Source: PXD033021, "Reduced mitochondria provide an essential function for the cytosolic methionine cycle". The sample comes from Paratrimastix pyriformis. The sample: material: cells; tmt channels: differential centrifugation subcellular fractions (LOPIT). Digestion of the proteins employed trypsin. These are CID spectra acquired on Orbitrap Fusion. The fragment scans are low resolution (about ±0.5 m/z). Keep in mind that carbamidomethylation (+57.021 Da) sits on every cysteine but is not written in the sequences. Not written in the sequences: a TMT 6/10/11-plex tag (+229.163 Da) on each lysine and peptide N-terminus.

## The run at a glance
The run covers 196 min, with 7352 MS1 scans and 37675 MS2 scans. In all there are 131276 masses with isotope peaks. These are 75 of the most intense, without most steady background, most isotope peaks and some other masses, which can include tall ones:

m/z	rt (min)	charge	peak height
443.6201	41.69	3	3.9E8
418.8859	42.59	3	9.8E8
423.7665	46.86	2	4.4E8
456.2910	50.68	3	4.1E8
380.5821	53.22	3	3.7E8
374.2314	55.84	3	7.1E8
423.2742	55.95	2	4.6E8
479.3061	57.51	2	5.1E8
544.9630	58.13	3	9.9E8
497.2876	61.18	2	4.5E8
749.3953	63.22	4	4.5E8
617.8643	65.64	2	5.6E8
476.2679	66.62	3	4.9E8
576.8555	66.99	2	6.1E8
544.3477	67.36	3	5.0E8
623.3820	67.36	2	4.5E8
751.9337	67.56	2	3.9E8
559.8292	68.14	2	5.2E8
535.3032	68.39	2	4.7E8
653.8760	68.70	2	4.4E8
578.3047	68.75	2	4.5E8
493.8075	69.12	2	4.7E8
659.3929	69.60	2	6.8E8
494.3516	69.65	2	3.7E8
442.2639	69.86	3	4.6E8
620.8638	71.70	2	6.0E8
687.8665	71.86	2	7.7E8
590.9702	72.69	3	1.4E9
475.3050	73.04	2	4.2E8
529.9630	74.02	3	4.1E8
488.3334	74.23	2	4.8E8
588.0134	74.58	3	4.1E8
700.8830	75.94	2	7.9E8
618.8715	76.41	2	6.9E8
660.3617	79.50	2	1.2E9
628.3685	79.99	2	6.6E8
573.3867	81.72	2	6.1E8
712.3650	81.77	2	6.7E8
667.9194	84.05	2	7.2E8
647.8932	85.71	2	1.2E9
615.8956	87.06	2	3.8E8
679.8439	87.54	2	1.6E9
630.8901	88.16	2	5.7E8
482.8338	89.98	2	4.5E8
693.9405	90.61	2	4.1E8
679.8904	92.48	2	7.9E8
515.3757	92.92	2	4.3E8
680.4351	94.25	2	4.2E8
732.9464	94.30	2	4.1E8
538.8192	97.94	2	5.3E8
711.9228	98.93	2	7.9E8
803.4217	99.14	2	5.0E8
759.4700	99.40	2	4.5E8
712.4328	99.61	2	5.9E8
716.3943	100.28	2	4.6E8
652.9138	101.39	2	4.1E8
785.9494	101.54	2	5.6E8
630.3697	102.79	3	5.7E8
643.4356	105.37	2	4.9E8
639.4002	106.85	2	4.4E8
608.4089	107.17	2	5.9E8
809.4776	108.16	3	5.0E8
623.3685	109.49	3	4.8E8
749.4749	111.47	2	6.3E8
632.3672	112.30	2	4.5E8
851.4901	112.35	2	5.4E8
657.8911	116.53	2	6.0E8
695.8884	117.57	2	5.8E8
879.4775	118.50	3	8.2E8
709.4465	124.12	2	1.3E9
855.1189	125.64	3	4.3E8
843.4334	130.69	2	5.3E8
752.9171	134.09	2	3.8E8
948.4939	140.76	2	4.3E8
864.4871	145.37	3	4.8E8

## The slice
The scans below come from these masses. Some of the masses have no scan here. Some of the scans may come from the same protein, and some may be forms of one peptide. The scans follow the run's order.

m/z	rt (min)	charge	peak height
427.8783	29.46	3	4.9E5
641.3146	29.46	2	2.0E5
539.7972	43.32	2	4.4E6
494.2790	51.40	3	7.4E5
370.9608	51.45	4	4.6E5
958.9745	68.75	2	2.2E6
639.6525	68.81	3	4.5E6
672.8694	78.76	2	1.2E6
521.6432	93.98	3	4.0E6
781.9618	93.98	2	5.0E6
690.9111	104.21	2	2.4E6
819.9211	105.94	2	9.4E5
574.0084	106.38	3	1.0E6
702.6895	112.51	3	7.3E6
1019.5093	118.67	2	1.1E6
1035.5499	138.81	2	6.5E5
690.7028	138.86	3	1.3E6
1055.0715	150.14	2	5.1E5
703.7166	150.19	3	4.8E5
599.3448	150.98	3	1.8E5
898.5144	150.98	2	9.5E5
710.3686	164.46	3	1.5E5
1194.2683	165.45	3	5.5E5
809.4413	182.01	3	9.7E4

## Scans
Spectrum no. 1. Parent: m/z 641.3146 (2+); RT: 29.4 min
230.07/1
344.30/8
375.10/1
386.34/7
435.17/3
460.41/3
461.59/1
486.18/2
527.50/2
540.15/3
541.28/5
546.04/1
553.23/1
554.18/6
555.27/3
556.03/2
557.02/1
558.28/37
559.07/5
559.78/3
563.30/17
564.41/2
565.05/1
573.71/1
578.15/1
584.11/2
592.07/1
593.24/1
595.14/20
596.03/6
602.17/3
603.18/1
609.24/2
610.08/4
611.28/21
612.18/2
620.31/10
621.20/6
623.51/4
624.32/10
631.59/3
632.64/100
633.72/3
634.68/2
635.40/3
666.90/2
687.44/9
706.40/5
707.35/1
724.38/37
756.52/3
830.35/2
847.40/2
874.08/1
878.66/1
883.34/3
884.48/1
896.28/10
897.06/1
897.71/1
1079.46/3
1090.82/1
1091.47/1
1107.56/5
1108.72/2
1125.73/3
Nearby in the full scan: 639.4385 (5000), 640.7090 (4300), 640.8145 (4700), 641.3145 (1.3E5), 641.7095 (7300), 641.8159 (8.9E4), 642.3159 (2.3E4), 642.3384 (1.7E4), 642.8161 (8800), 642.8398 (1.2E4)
What it could be:
  RGDECPYR (99%)
From: Pre-mRNA-splicing factor RBM22 (PAPYR_4879, A0ABQ8UN12)
Ions assigned: 386.34 (b1), 435.17 (y3), 541.28 (b3-NH3), 558.28 (b3), 595.14 (y4), 596.03 (y4 13C), 632.64 (parent-H2O 2+), 687.44 (b4), 706.40 (y5-H2O), 724.38 (y5), 847.40 (b5), 896.28 (y7), 1107.56 (b7), 1108.72 (b7 13C)

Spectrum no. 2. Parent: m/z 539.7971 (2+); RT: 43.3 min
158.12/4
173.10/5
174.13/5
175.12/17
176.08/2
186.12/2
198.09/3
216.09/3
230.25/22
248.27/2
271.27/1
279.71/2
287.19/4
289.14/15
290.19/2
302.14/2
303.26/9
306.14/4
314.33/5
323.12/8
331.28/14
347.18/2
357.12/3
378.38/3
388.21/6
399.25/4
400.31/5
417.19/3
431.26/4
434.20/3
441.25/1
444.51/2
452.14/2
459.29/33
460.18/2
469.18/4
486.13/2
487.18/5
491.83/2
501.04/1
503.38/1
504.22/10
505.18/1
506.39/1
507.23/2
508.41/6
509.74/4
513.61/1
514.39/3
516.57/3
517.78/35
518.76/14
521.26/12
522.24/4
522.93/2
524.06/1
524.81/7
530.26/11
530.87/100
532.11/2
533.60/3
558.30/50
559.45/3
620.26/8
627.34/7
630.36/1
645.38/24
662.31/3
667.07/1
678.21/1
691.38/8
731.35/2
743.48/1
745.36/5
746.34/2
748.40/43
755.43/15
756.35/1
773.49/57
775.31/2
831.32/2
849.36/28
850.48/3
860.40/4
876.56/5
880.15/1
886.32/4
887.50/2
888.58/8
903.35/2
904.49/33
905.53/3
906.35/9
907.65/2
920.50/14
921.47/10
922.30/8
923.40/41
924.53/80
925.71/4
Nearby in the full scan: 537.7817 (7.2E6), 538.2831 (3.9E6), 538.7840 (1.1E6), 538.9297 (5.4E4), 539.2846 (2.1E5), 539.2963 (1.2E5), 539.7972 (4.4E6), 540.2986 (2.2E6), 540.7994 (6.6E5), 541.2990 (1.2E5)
What it could be:
  TGAVSQMR (99%)
From: DEAD-box ATP-dependent RNA helicase 28 (PAPYR_582, A0ABQ8UTZ3)
Ions assigned: 158.12 (y1-NH3), 175.12 (y1), 289.14 (y2-NH3), 303.26 (a1), 306.14 (y2), 331.28 (b1), 388.21 (b2), 417.19 (y3-NH3), 431.26 (a3), 434.20 (y3), 459.29 (b3), 460.18 (b3 13C), 504.22 (y4-NH3), 505.18 (y4-NH3 13C), 521.26 (y4), 522.24 (y4 13C), 530.87 (parent-H2O 2+), 558.30 (b4), 559.45 (b4 13C), 620.26 (y5), 627.34 (b5-H2O), 645.38 (b5), 691.38 (y6), 748.40 (y7), 755.43 (b6-H2O), 773.49 (b6), 904.49 (b7), 905.53 (b7 13C)

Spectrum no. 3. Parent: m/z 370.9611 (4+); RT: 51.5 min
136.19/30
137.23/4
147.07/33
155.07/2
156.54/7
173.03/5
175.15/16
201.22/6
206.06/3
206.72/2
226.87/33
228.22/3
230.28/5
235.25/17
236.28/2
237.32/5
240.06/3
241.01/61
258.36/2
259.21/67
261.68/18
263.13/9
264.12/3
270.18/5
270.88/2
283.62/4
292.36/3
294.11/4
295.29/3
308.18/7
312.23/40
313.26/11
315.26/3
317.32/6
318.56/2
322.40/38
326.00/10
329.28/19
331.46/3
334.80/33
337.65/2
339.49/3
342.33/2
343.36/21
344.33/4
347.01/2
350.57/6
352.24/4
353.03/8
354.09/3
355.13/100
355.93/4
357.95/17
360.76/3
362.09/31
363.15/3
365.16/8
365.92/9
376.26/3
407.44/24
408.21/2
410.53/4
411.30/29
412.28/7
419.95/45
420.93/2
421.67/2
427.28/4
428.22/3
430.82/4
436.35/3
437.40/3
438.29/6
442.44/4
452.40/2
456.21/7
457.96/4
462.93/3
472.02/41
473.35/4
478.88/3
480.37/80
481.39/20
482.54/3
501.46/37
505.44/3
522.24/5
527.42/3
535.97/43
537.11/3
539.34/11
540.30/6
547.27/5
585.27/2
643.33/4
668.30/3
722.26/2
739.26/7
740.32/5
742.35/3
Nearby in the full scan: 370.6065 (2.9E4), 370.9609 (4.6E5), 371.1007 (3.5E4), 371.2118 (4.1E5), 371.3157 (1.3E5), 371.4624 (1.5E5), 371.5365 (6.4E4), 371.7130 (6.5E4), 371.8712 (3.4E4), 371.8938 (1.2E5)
What it could be:
  LHYVAEQVHR (99%)
From: Transcriptional repressor TCF25 (PAPYR_4218, A0ABQ8UMW5)
Ions assigned: 136.19 (immonium Y), 175.15 (y1), 241.01 (b2 2+), 312.23 (y2), 315.26 (a1), 322.40 (b3 2+), 334.80 (y5 2+), 343.36 (b1), 407.44 (b5 2+), 411.30 (y3), 412.28 (y3 13C), 419.95 (y7 2+), 452.40 (a2), 472.02 (b6 2+), 480.37 (b2), 481.39 (b2 13C), 501.46 (y8 2+), 535.97 (b7 2+), 539.34 (y4), 643.33 (b3), 668.30 (y5)

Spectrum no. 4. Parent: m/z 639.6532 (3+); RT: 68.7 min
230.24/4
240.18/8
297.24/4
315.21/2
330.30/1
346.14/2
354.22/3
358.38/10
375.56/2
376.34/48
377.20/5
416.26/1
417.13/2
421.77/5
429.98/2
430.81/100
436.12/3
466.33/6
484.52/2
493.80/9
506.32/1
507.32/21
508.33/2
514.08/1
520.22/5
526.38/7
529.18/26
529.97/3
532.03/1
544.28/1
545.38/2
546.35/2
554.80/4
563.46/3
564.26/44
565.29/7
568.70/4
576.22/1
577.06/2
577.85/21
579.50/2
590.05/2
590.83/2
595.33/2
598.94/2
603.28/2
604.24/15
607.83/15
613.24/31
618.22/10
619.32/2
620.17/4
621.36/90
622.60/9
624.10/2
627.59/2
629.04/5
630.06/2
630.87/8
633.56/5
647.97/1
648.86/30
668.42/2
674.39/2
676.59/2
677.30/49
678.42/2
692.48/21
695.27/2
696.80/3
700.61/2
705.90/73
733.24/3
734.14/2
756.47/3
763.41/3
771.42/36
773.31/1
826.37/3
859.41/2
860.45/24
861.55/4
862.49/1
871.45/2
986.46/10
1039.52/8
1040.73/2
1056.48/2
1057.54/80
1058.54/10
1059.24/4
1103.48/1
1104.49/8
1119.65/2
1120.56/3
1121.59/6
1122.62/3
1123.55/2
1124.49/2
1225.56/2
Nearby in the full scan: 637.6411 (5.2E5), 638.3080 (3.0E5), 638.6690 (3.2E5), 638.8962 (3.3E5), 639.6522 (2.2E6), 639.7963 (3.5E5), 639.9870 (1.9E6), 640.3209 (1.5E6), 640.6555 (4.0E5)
What it could be:
  GAPADDDDAPAAGGMK (99%)
From: DEAD-box ATP-dependent RNA helicase 28 (PAPYR_582, A0ABQ8UTZ3)
Ions assigned: 358.38 (b2 or y1-H2O), 376.34 (y1), 377.20 (y1 13C), 430.81 (y7 2+), 466.33 (y8 2+), 493.80 (b8 2+), 507.32 (y2), 520.22 (b9-H2O 2+), 526.38 (b4), 529.18 (b9 2+), 564.26 (y3), 565.29 (y3 13C), 577.85 (b10 2+), 604.24 (b11-H2O 2+ or y4-NH3), 613.24 (b11 2+), 621.36 (y4), 648.86 (b12 2+), 677.30 (b13 2+), 692.48 (y5), 705.90 (b14 2+), 756.47 (b6), 763.41 (y6), 771.42 (b15 2+), 860.45 (y7), 861.55 (y7 13C), 871.45 (b7), 986.46 (b8), 1039.52 (b9-H2O), 1057.54 (b9), 1058.54 (b9 13C), 1225.56 (b11)

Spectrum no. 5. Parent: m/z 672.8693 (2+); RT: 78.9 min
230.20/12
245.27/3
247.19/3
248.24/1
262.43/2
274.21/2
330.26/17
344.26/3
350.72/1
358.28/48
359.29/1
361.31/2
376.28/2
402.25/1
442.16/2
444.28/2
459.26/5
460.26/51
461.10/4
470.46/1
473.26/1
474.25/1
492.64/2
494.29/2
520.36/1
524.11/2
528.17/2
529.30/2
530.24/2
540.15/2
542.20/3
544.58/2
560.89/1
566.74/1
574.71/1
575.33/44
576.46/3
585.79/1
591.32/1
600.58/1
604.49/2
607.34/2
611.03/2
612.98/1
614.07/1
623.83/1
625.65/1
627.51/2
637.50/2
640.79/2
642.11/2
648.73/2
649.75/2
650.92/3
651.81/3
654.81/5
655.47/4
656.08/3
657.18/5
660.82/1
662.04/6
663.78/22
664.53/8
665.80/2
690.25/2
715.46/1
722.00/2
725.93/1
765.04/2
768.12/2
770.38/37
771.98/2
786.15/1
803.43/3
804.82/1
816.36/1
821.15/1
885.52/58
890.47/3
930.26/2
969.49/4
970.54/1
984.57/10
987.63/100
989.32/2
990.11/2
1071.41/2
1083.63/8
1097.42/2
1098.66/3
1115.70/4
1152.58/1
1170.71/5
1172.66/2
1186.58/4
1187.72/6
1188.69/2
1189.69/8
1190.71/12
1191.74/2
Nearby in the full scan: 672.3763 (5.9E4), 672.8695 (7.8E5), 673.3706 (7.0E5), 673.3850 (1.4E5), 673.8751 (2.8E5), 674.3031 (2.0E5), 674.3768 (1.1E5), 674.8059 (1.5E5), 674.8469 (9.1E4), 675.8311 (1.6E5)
What it could be:
  QPSLDDVVSR (99%)
From: DEAD-box ATP-dependent RNA helicase 28 (PAPYR_582, A0ABQ8UTZ3)
Ions assigned: 245.27 (y2-NH3), 330.26 (a1), 344.26 (y3-NH3), 358.28 (b1), 359.29 (b1 13C), 460.26 (y4), 461.10 (y4 13C), 494.29 (y9 2+), 575.33 (y5), 576.46 (y5 13C), 637.50 (b4-H2O), 655.47 (b4), 663.78 (parent-H2O 2+), 770.38 (b5), 803.43 (y7), 885.52 (b6), 890.47 (y8), 969.49 (y9-H2O), 984.57 (b7), 987.63 (y9), 1083.63 (b8), 1170.71 (b9)

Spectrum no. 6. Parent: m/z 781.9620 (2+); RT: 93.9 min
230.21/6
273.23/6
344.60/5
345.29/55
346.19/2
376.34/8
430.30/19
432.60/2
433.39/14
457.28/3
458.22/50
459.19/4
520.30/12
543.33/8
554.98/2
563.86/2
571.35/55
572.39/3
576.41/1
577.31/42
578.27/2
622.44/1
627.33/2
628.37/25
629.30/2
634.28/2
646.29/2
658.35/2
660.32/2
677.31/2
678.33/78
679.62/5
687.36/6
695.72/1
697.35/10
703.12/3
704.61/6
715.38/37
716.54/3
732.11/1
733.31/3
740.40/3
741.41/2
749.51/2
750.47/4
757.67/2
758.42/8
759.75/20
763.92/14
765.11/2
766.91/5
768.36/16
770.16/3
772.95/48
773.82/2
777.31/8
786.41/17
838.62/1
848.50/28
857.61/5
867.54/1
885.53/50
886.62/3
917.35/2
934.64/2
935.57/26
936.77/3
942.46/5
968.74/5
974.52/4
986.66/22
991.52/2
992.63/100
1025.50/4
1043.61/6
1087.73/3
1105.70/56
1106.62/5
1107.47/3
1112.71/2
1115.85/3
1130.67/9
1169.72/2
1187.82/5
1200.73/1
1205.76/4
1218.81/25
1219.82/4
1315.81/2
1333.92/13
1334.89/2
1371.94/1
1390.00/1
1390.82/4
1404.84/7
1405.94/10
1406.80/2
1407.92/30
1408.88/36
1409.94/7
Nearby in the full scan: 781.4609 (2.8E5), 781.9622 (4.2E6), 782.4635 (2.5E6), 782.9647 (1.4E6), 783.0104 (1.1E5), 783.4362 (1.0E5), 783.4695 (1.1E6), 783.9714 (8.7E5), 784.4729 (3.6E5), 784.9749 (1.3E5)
What it could be:
  DILGSAVTGSGK (99%)
From: DEAD-box ATP-dependent RNA helicase 28 (PAPYR_582, A0ABQ8UTZ3)
Ions assigned: 345.29 (b1), 376.34 (y1), 430.30 (a2), 433.39 (y2), 458.22 (b2), 459.19 (b2 13C), 520.30 (y3), 543.33 (a3), 571.35 (b3), 572.39 (b3 13C), 577.31 (y4), 578.27 (y4 13C), 628.37 (b4), 629.30 (b4 13C), 660.32 (y5-H2O), 678.33 (y5), 687.36 (a5), 697.35 (b5-H2O), 715.38 (b5), 716.54 (b5 13C), 758.42 (a6), 768.36 (b6-H2O), 772.95 (parent-H2O 2+), 786.41 (b6), 848.50 (y7), 867.54 (b7-H2O), 885.53 (b7), 886.62 (b7 13C), 935.57 (y8), 974.52 (y9-H2O), 986.66 (b8), 992.63 (y9), 1025.50 (b9-H2O), 1043.61 (b9), 1105.70 (y10), 1106.62 (y10 13C), 1112.71 (b10-H2O), 1130.67 (b10), 1169.72 (b11-H2O), 1200.73 (y11-H2O), 1218.81 (y11), 1219.82 (y11 13C)

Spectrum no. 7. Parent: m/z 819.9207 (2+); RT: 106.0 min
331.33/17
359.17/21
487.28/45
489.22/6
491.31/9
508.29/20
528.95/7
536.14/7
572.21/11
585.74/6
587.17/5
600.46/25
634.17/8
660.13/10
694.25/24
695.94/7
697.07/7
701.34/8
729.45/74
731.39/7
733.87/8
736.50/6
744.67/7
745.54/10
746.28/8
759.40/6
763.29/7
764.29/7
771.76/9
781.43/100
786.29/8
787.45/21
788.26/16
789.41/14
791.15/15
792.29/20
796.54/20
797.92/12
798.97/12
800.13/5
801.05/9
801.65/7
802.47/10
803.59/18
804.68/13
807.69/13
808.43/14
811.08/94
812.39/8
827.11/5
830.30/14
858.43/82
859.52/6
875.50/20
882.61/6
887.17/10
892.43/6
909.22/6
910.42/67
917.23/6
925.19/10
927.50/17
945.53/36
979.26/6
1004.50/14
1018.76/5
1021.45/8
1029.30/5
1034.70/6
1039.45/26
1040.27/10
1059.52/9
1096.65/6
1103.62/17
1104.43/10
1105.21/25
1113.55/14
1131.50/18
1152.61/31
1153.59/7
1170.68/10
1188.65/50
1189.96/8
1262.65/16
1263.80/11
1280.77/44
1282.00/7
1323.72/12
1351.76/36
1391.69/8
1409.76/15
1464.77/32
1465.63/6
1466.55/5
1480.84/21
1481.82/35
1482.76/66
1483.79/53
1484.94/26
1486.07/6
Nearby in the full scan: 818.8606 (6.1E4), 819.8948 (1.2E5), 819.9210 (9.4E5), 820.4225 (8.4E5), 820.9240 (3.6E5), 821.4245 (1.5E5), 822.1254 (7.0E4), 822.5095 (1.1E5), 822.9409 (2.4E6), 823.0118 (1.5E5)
What it could be:
  EQLEESWGYLR (99%)
From: Histone-lysine n (PAPYR_5604, A0ABQ8UJP2)
Ions assigned: 331.33 (a1), 359.17 (b1), 487.28 (b2), 491.31 (y4-NH3), 508.29 (y4), 600.46 (b3), 694.25 (y5), 701.34 (a4), 729.45 (b4), 781.43 (y6), 811.08 (parent-H2O 2+), 858.43 (b5), 859.52 (b5 13C), 892.43 (y7-H2O), 910.42 (y7), 927.50 (b6-H2O), 945.53 (b6), 1039.45 (y8), 1040.27 (y8 13C), 1103.62 (a7), 1113.55 (b7-H2O), 1131.50 (b7), 1152.61 (y9), 1153.59 (y9 13C), 1170.68 (b8-H2O), 1188.65 (b8), 1262.65 (y10-H2O), 1263.80 (y10-H2O 13C), 1280.77 (y10), 1323.72 (a9), 1351.76 (b9), 1464.77 (b10), 1465.63 (b10 13C)

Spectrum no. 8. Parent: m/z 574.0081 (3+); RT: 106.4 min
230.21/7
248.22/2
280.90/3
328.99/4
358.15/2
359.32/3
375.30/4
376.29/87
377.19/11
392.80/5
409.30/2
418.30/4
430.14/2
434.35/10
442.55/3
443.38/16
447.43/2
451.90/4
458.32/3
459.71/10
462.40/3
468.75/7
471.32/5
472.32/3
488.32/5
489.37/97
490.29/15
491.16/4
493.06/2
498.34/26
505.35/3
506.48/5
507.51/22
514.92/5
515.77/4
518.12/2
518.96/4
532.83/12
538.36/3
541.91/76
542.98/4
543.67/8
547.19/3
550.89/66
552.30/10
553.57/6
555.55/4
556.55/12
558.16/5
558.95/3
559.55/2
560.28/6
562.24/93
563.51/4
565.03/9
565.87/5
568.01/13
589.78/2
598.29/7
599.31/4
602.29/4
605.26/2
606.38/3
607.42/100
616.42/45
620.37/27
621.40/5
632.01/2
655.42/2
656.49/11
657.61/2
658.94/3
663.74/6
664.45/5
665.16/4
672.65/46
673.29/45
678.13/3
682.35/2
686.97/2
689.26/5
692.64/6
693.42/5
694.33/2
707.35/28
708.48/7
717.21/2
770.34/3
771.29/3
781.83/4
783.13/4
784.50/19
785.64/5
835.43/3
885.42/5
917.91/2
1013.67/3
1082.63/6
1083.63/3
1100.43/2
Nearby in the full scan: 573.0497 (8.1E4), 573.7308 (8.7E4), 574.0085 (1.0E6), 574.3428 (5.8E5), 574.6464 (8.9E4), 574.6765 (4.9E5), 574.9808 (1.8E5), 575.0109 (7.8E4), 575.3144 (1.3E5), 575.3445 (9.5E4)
What it could be:
  ELALQTQSMLK (99%)
From: DEAD-box ATP-dependent RNA helicase 28 (PAPYR_582, A0ABQ8UTZ3)
Ions assigned: 376.29 (y1), 377.19 (y1 13C), 418.30 (y5 2+), 434.35 (b6-H2O 2+), 443.38 (b6 2+), 459.71 (y6-H2O 2+), 468.75 (y6 2+), 489.37 (y2), 490.29 (y2 13C), 498.34 (b7-H2O 2+), 507.51 (b7 2+), 532.83 (y7 2+), 541.91 (b8-H2O 2+), 550.89 (b8 2+), 568.01 (parent-H2O 3+), 607.42 (b9-H2O 2+), 616.42 (b9 2+), 620.37 (y3), 621.40 (y3 13C), 656.49 (b4), 657.61 (b4 13C), 673.29 (b10 2+), 707.35 (y4), 708.48 (y4 13C), 784.50 (b5), 785.64 (b5 13C), 835.43 (y5), 1013.67 (b7)

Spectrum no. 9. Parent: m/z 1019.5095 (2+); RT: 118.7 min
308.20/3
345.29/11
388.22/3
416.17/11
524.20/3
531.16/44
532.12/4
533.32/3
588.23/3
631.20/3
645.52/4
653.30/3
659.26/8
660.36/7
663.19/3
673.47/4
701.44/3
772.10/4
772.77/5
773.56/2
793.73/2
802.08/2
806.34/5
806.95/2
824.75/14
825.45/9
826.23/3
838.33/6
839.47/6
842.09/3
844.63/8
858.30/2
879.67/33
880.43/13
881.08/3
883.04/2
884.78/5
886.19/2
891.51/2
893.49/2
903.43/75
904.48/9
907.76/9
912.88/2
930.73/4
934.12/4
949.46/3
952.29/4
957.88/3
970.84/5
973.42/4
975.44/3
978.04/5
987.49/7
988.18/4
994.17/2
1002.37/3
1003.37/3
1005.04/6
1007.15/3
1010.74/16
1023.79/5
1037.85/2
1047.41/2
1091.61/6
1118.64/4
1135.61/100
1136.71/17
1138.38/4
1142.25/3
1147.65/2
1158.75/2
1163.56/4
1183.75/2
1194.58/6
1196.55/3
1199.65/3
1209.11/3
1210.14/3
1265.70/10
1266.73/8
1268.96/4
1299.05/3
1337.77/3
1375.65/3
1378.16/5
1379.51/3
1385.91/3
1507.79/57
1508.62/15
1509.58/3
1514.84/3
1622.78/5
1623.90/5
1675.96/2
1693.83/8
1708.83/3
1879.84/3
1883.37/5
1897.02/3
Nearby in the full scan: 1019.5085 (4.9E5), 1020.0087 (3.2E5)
What it could be: no reliable match

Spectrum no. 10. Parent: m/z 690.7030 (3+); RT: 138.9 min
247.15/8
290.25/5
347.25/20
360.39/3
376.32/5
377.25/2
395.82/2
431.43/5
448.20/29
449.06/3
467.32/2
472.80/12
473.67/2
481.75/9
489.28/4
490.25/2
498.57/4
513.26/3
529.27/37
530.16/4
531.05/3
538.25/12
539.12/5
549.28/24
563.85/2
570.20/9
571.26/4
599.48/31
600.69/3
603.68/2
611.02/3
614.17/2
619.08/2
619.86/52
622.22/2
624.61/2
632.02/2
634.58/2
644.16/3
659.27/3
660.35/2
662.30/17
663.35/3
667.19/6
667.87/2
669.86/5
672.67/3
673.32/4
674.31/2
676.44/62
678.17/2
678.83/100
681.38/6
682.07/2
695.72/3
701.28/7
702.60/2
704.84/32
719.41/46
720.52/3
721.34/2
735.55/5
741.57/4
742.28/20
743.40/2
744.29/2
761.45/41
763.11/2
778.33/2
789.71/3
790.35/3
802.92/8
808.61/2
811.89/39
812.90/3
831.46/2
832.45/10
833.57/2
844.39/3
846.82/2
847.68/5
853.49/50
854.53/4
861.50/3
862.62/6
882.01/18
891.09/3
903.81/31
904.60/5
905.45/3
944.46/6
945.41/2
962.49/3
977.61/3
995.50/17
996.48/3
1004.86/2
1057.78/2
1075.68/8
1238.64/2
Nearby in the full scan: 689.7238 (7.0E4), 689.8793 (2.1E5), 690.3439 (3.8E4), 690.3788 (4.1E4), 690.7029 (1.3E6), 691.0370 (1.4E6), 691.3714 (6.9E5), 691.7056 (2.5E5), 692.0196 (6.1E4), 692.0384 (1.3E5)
What it could be:
  ADSSSLATIYLGLTTGDR (99%)
From: Carbohydrate-binding family 6 protein (PAPYR_5416, A0ABQ8UME9)
Ions assigned: 290.25 (y2), 347.25 (y3), 448.20 (y4), 449.06 (y4 13C), 481.75 (b8 2+), 529.27 (b9-H2O 2+), 538.25 (b9 2+), 549.28 (y5), 619.86 (b10 2+), 659.27 (b5-H2O), 662.30 (y6), 663.35 (y6 13C), 676.44 (b11 2+), 704.84 (b12 2+), 719.41 (y7), 720.52 (y7 13C), 761.45 (b13 2+), 790.35 (b6), 811.89 (b14 2+), 832.45 (y8), 833.57 (y8 13C), 853.49 (b15-H2O 2+), 861.50 (b7), 882.01 (b16-H2O 2+), 891.09 (b16 2+), 944.46 (b8-H2O), 945.41 (b8-H2O 13C), 962.49 (b8), 995.50 (y9), 996.48 (y9 13C), 1075.68 (b9), 1238.64 (b10)

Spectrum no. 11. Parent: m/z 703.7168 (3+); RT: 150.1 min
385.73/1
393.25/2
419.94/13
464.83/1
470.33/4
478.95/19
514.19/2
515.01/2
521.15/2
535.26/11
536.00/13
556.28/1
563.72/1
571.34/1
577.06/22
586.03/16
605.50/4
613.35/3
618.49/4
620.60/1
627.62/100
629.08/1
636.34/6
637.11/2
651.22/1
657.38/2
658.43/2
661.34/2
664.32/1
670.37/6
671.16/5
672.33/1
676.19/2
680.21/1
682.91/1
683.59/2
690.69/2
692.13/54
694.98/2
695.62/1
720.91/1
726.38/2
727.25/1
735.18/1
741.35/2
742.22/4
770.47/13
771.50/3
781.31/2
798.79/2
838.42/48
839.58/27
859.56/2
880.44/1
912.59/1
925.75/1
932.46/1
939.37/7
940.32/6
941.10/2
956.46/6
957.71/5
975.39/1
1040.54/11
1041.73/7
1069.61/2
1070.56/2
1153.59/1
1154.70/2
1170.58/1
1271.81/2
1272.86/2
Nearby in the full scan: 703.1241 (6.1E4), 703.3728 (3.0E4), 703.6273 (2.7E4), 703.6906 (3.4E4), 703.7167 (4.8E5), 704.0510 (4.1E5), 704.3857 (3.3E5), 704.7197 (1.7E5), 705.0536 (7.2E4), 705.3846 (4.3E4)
What it could be:
  AAN(deam)GLLWITTPAGGYFAR (90%)
From: Carbohydrate-binding family 6 protein (PAPYR_5416, A0ABQ8UME9)
Ions assigned: 419.94 (y8 2+), 478.95 (b7 2+), 535.26 (b8 2+), 577.06 (b9-H2O 2+ or y11 2+), 586.03 (b9 2+), 613.35 (y5), 627.62 (b10-H2O 2+), 636.34 (b10 2+), 657.38 (b5), 741.35 (y7), 770.47 (b6), 771.50 (b6 13C), 838.42 (y8), 839.58 (y8 13C), 939.37 (y9), 956.46 (b7), 1040.54 (y10), 1041.73 (y10 13C), 1271.81 (b10), 1272.86 (b10 13C)

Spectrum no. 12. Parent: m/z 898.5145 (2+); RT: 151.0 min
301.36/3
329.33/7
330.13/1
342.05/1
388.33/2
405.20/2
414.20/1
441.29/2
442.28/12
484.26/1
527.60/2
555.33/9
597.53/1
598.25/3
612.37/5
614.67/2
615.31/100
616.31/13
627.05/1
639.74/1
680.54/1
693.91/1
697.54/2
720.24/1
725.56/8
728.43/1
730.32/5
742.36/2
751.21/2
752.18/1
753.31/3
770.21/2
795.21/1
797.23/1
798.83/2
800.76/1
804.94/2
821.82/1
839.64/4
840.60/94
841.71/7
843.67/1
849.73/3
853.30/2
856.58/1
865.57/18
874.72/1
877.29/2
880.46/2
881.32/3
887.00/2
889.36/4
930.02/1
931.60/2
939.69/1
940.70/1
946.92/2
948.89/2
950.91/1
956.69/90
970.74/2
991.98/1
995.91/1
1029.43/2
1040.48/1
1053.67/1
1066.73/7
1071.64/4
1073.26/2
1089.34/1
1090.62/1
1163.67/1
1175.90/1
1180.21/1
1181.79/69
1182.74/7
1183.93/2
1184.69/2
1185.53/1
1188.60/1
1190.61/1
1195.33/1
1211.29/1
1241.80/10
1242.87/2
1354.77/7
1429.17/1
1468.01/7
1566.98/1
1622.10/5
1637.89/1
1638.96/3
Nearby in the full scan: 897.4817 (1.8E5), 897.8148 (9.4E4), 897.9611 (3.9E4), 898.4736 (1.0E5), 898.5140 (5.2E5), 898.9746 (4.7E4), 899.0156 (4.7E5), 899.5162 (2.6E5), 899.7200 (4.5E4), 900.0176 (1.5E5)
What it could be:
  VLLGLDPEDPLMVR (99%)
From: Transcriptional repressor TCF25 (PAPYR_4218, A0ABQ8UMW5)
Ions assigned: 301.36 (a1), 329.33 (b1), 442.28 (b2), 555.33 (b3), 615.31 (y5), 616.31 (y5 13C), 697.54 (a5), 725.56 (b5), 730.32 (y6), 840.60 (b6), 841.71 (b6 13C), 956.69 (y8), 1066.73 (b8), 1071.64 (y9), 1181.79 (b9), 1182.74 (b9 13C), 1241.80 (y11), 1242.87 (y11 13C), 1354.77 (y12), 1468.01 (y13), 1622.10 (b13)

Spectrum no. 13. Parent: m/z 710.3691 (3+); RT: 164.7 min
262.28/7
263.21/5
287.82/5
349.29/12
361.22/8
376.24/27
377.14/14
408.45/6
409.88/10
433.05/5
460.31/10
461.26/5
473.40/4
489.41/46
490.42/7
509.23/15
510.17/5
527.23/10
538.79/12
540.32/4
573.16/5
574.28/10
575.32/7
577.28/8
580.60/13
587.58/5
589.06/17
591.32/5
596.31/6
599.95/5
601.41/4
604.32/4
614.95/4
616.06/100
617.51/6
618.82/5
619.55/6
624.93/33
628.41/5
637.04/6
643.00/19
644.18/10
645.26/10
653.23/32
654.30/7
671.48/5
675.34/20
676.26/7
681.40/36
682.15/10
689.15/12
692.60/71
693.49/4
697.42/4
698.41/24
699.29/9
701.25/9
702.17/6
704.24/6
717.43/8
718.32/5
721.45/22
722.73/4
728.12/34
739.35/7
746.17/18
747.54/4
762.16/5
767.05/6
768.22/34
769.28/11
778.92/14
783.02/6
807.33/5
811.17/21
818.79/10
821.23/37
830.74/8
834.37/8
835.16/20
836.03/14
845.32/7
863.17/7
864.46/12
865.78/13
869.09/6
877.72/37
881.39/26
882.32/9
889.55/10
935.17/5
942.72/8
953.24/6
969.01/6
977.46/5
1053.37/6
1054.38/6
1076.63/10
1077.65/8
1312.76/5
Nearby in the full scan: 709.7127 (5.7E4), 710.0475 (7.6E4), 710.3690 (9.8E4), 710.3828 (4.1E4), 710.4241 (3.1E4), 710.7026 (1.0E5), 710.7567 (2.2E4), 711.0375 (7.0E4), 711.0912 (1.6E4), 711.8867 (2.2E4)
What it could be:
  FGPIGYLVTALDGSCSSR (99%)
From: General stress protein FMN-binding split barrel domain-containing protein (PAPYR_4205, A0ABQ8UKS6)
Ions assigned: 349.29 (y3 or a1), 489.41 (b7 2+), 509.23 (y4), 510.17 (y4 13C), 527.23 (y10 2+), 538.79 (b8 2+), 596.31 (y5), 616.06 (b10-H2O 2+), 624.93 (b10 2+), 653.23 (y6), 654.30 (y6 13C), 681.40 (b11 2+), 701.25 (b5), 768.22 (y7), 769.28 (y7 13C), 811.17 (b14 2+), 864.46 (b6), 881.39 (y8), 882.32 (y8 13C), 977.46 (b7), 1053.37 (y10), 1076.63 (b8), 1077.65 (b8 13C)

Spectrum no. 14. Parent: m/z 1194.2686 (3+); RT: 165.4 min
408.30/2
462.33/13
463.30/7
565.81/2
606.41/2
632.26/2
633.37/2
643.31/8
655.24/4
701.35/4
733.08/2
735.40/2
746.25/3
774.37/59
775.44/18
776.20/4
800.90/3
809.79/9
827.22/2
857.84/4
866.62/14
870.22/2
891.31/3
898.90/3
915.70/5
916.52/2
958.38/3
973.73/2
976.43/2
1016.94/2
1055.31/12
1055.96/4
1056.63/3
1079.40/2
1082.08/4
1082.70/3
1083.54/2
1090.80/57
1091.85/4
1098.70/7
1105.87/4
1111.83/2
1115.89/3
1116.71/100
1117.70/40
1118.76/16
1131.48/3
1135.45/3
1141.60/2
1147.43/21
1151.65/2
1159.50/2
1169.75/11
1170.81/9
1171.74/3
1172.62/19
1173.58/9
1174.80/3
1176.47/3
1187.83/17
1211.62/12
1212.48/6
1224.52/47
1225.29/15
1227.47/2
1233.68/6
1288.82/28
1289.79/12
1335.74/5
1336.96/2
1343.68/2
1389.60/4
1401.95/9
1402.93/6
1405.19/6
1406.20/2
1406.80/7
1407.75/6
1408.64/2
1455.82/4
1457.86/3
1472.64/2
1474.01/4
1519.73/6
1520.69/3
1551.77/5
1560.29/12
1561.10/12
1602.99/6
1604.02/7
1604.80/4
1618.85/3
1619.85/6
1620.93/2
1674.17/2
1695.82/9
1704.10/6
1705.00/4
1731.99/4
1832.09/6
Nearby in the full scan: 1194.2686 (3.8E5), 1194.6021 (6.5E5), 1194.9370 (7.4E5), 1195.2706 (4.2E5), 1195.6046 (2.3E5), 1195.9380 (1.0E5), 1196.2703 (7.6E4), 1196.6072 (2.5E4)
What it could be:
  SYYMPPNEPFYIVDYAITAPQSATGISTVR (99%)
From: Carbohydrate-binding family 6 protein (PAPYR_5416, A0ABQ8UME9)
Ions assigned: 462.33 (y4), 643.31 (b3), 774.37 (b4), 775.44 (b4 13C), 866.62 (b12 2+), 1055.31 (b15 2+ or y20-NH3 2+), 1082.70 (b7), 1083.54 (b7 13C), 1090.80 (b16 2+), 1098.70 (y11-H2O), 1116.71 (y11), 1117.70 (y11 13C), 1147.43 (b17 2+), 1169.75 (y12-H2O), 1170.81 (y12-H2O 13C), 1187.83 (y12), 1211.62 (b8), 1212.48 (b8 13C), 1224.52 (b19-H2O 2+), 1288.82 (y13), 1289.79 (y13 13C), 1401.95 (y14), 1402.93 (y14 13C), 1455.82 (b10), 1560.29 (b26 2+), 1604.02 (b27 2+), 1618.85 (b11), 1731.99 (b12), 1832.09 (y18-H2O)

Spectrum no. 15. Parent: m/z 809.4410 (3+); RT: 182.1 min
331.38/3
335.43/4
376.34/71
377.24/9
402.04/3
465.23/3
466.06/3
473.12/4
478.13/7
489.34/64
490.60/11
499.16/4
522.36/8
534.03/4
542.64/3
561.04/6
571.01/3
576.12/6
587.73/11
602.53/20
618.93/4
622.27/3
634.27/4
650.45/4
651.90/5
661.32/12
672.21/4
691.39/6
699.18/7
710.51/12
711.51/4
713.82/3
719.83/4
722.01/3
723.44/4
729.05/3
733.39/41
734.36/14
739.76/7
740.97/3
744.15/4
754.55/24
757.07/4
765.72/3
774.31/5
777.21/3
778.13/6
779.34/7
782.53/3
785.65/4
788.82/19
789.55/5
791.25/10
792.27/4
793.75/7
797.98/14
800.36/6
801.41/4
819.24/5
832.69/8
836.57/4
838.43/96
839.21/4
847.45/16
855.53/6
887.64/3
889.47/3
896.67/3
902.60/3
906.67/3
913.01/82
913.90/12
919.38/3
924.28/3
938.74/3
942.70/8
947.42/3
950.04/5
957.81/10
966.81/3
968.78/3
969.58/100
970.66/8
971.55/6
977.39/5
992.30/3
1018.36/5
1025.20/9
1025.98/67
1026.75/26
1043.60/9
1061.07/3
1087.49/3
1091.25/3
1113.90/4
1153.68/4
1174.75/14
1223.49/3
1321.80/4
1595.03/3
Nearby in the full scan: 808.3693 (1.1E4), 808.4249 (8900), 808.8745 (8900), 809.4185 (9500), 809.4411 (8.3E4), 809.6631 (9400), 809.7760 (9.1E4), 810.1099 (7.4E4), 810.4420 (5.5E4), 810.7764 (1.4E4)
What it could be:
  GLDADTQLMFDASVMLLK (99%)
From: Carbohydrate-binding family 6 protein (PAPYR_5416, A0ABQ8UME9)
Ions assigned: 376.34 (y1), 377.24 (y1 13C), 489.34 (y2), 522.36 (b8 2+), 587.73 (b9 2+), 602.53 (y3), 661.32 (b10 2+), 733.39 (y4), 734.36 (y4 13C), 754.55 (b12 2+), 788.82 (b13-H2O 2+), 797.98 (b13 2+), 832.69 (y5), 838.43 (b14-H2O 2+), 847.45 (b14 2+), 913.01 (b15 2+), 969.58 (b16 2+), 1025.98 (b17 2+), 1043.60 (b8), 1174.75 (b9), 1321.80 (b10)

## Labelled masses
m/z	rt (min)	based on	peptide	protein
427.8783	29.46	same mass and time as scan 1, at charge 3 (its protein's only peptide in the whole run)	RGDECPYR	Pre-mRNA-splicing factor RBM22 (A0ABQ8UN12) (rests on one peptide)
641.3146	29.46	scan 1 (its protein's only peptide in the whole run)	RGDECPYR	Pre-mRNA-splicing factor RBM22 (A0ABQ8UN12) (rests on one peptide)
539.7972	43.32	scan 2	TGAVSQMR	DEAD-box ATP-dependent RNA helicase 28 (A0ABQ8UTZ3)
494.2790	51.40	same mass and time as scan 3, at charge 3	LHYVAEQVHR	Transcriptional repressor TCF25 (A0ABQ8UMW5)
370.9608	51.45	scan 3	LHYVAEQVHR	Transcriptional repressor TCF25 (A0ABQ8UMW5)
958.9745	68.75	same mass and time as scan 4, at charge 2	GAPADDDDAPAAGGMK	DEAD-box ATP-dependent RNA helicase 28 (A0ABQ8UTZ3)
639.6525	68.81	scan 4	GAPADDDDAPAAGGMK	DEAD-box ATP-dependent RNA helicase 28 (A0ABQ8UTZ3)
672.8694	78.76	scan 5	QPSLDDVVSR	DEAD-box ATP-dependent RNA helicase 28 (A0ABQ8UTZ3)
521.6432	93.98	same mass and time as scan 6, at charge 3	DILGSAVTGSGK	DEAD-box ATP-dependent RNA helicase 28 (A0ABQ8UTZ3)
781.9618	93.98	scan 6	DILGSAVTGSGK	DEAD-box ATP-dependent RNA helicase 28 (A0ABQ8UTZ3)
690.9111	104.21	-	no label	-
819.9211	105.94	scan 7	EQLEESWGYLR	Histone-lysine n (A0ABQ8UJP2)
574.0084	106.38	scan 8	ELALQTQSMLK	DEAD-box ATP-dependent RNA helicase 28 (A0ABQ8UTZ3)
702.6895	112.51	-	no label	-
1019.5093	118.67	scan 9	no label	-
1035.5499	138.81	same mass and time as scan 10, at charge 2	ADSSSLATIYLGLTTGDR	Carbohydrate-binding family 6 protein (A0ABQ8UME9)
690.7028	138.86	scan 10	ADSSSLATIYLGLTTGDR	Carbohydrate-binding family 6 protein (A0ABQ8UME9)
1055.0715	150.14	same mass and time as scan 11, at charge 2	AAN(deam)GLLWITTPAGGYFAR	Carbohydrate-binding family 6 protein (A0ABQ8UME9)
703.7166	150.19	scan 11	AAN(deam)GLLWITTPAGGYFAR	Carbohydrate-binding family 6 protein (A0ABQ8UME9)
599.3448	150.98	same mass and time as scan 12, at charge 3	VLLGLDPEDPLMVR	Transcriptional repressor TCF25 (A0ABQ8UMW5)
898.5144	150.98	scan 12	VLLGLDPEDPLMVR	Transcriptional repressor TCF25 (A0ABQ8UMW5)
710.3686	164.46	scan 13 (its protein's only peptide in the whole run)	FGPIGYLVTALDGSCSSR	General stress protein FMN-binding split barrel domain-containing protein (A0ABQ8UKS6) (rests on one peptide)
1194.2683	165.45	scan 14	SYYMPPNEPFYIVDYAITAPQSATGISTVR	Carbohydrate-binding family 6 protein (A0ABQ8UME9)
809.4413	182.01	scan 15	GLDADTQLMFDASVMLLK	Carbohydrate-binding family 6 protein (A0ABQ8UME9)

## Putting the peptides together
- Scans 2, 4, 5, 6 and 8: 5 peptides of DEAD-box ATP-dependent RNA helicase 28 (PAPYR_582, A0ABQ8UTZ3). These scans cover residues 120-129, 254-265, 297-307, 657-664 and 684-699 of its 813 residues.
- Scans 3 and 12: 2 peptides of Transcriptional repressor TCF25 (PAPYR_4218, A0ABQ8UMW5). These scans cover residues 407-416 and 502-515 of its 889 residues.
- Scans 10, 11, 14 and 15: 4 peptides of Carbohydrate-binding family 6 protein (PAPYR_5416, A0ABQ8UME9). These scans cover residues 123-152, 326-343, 641-658 and 671-688 of its 839 residues.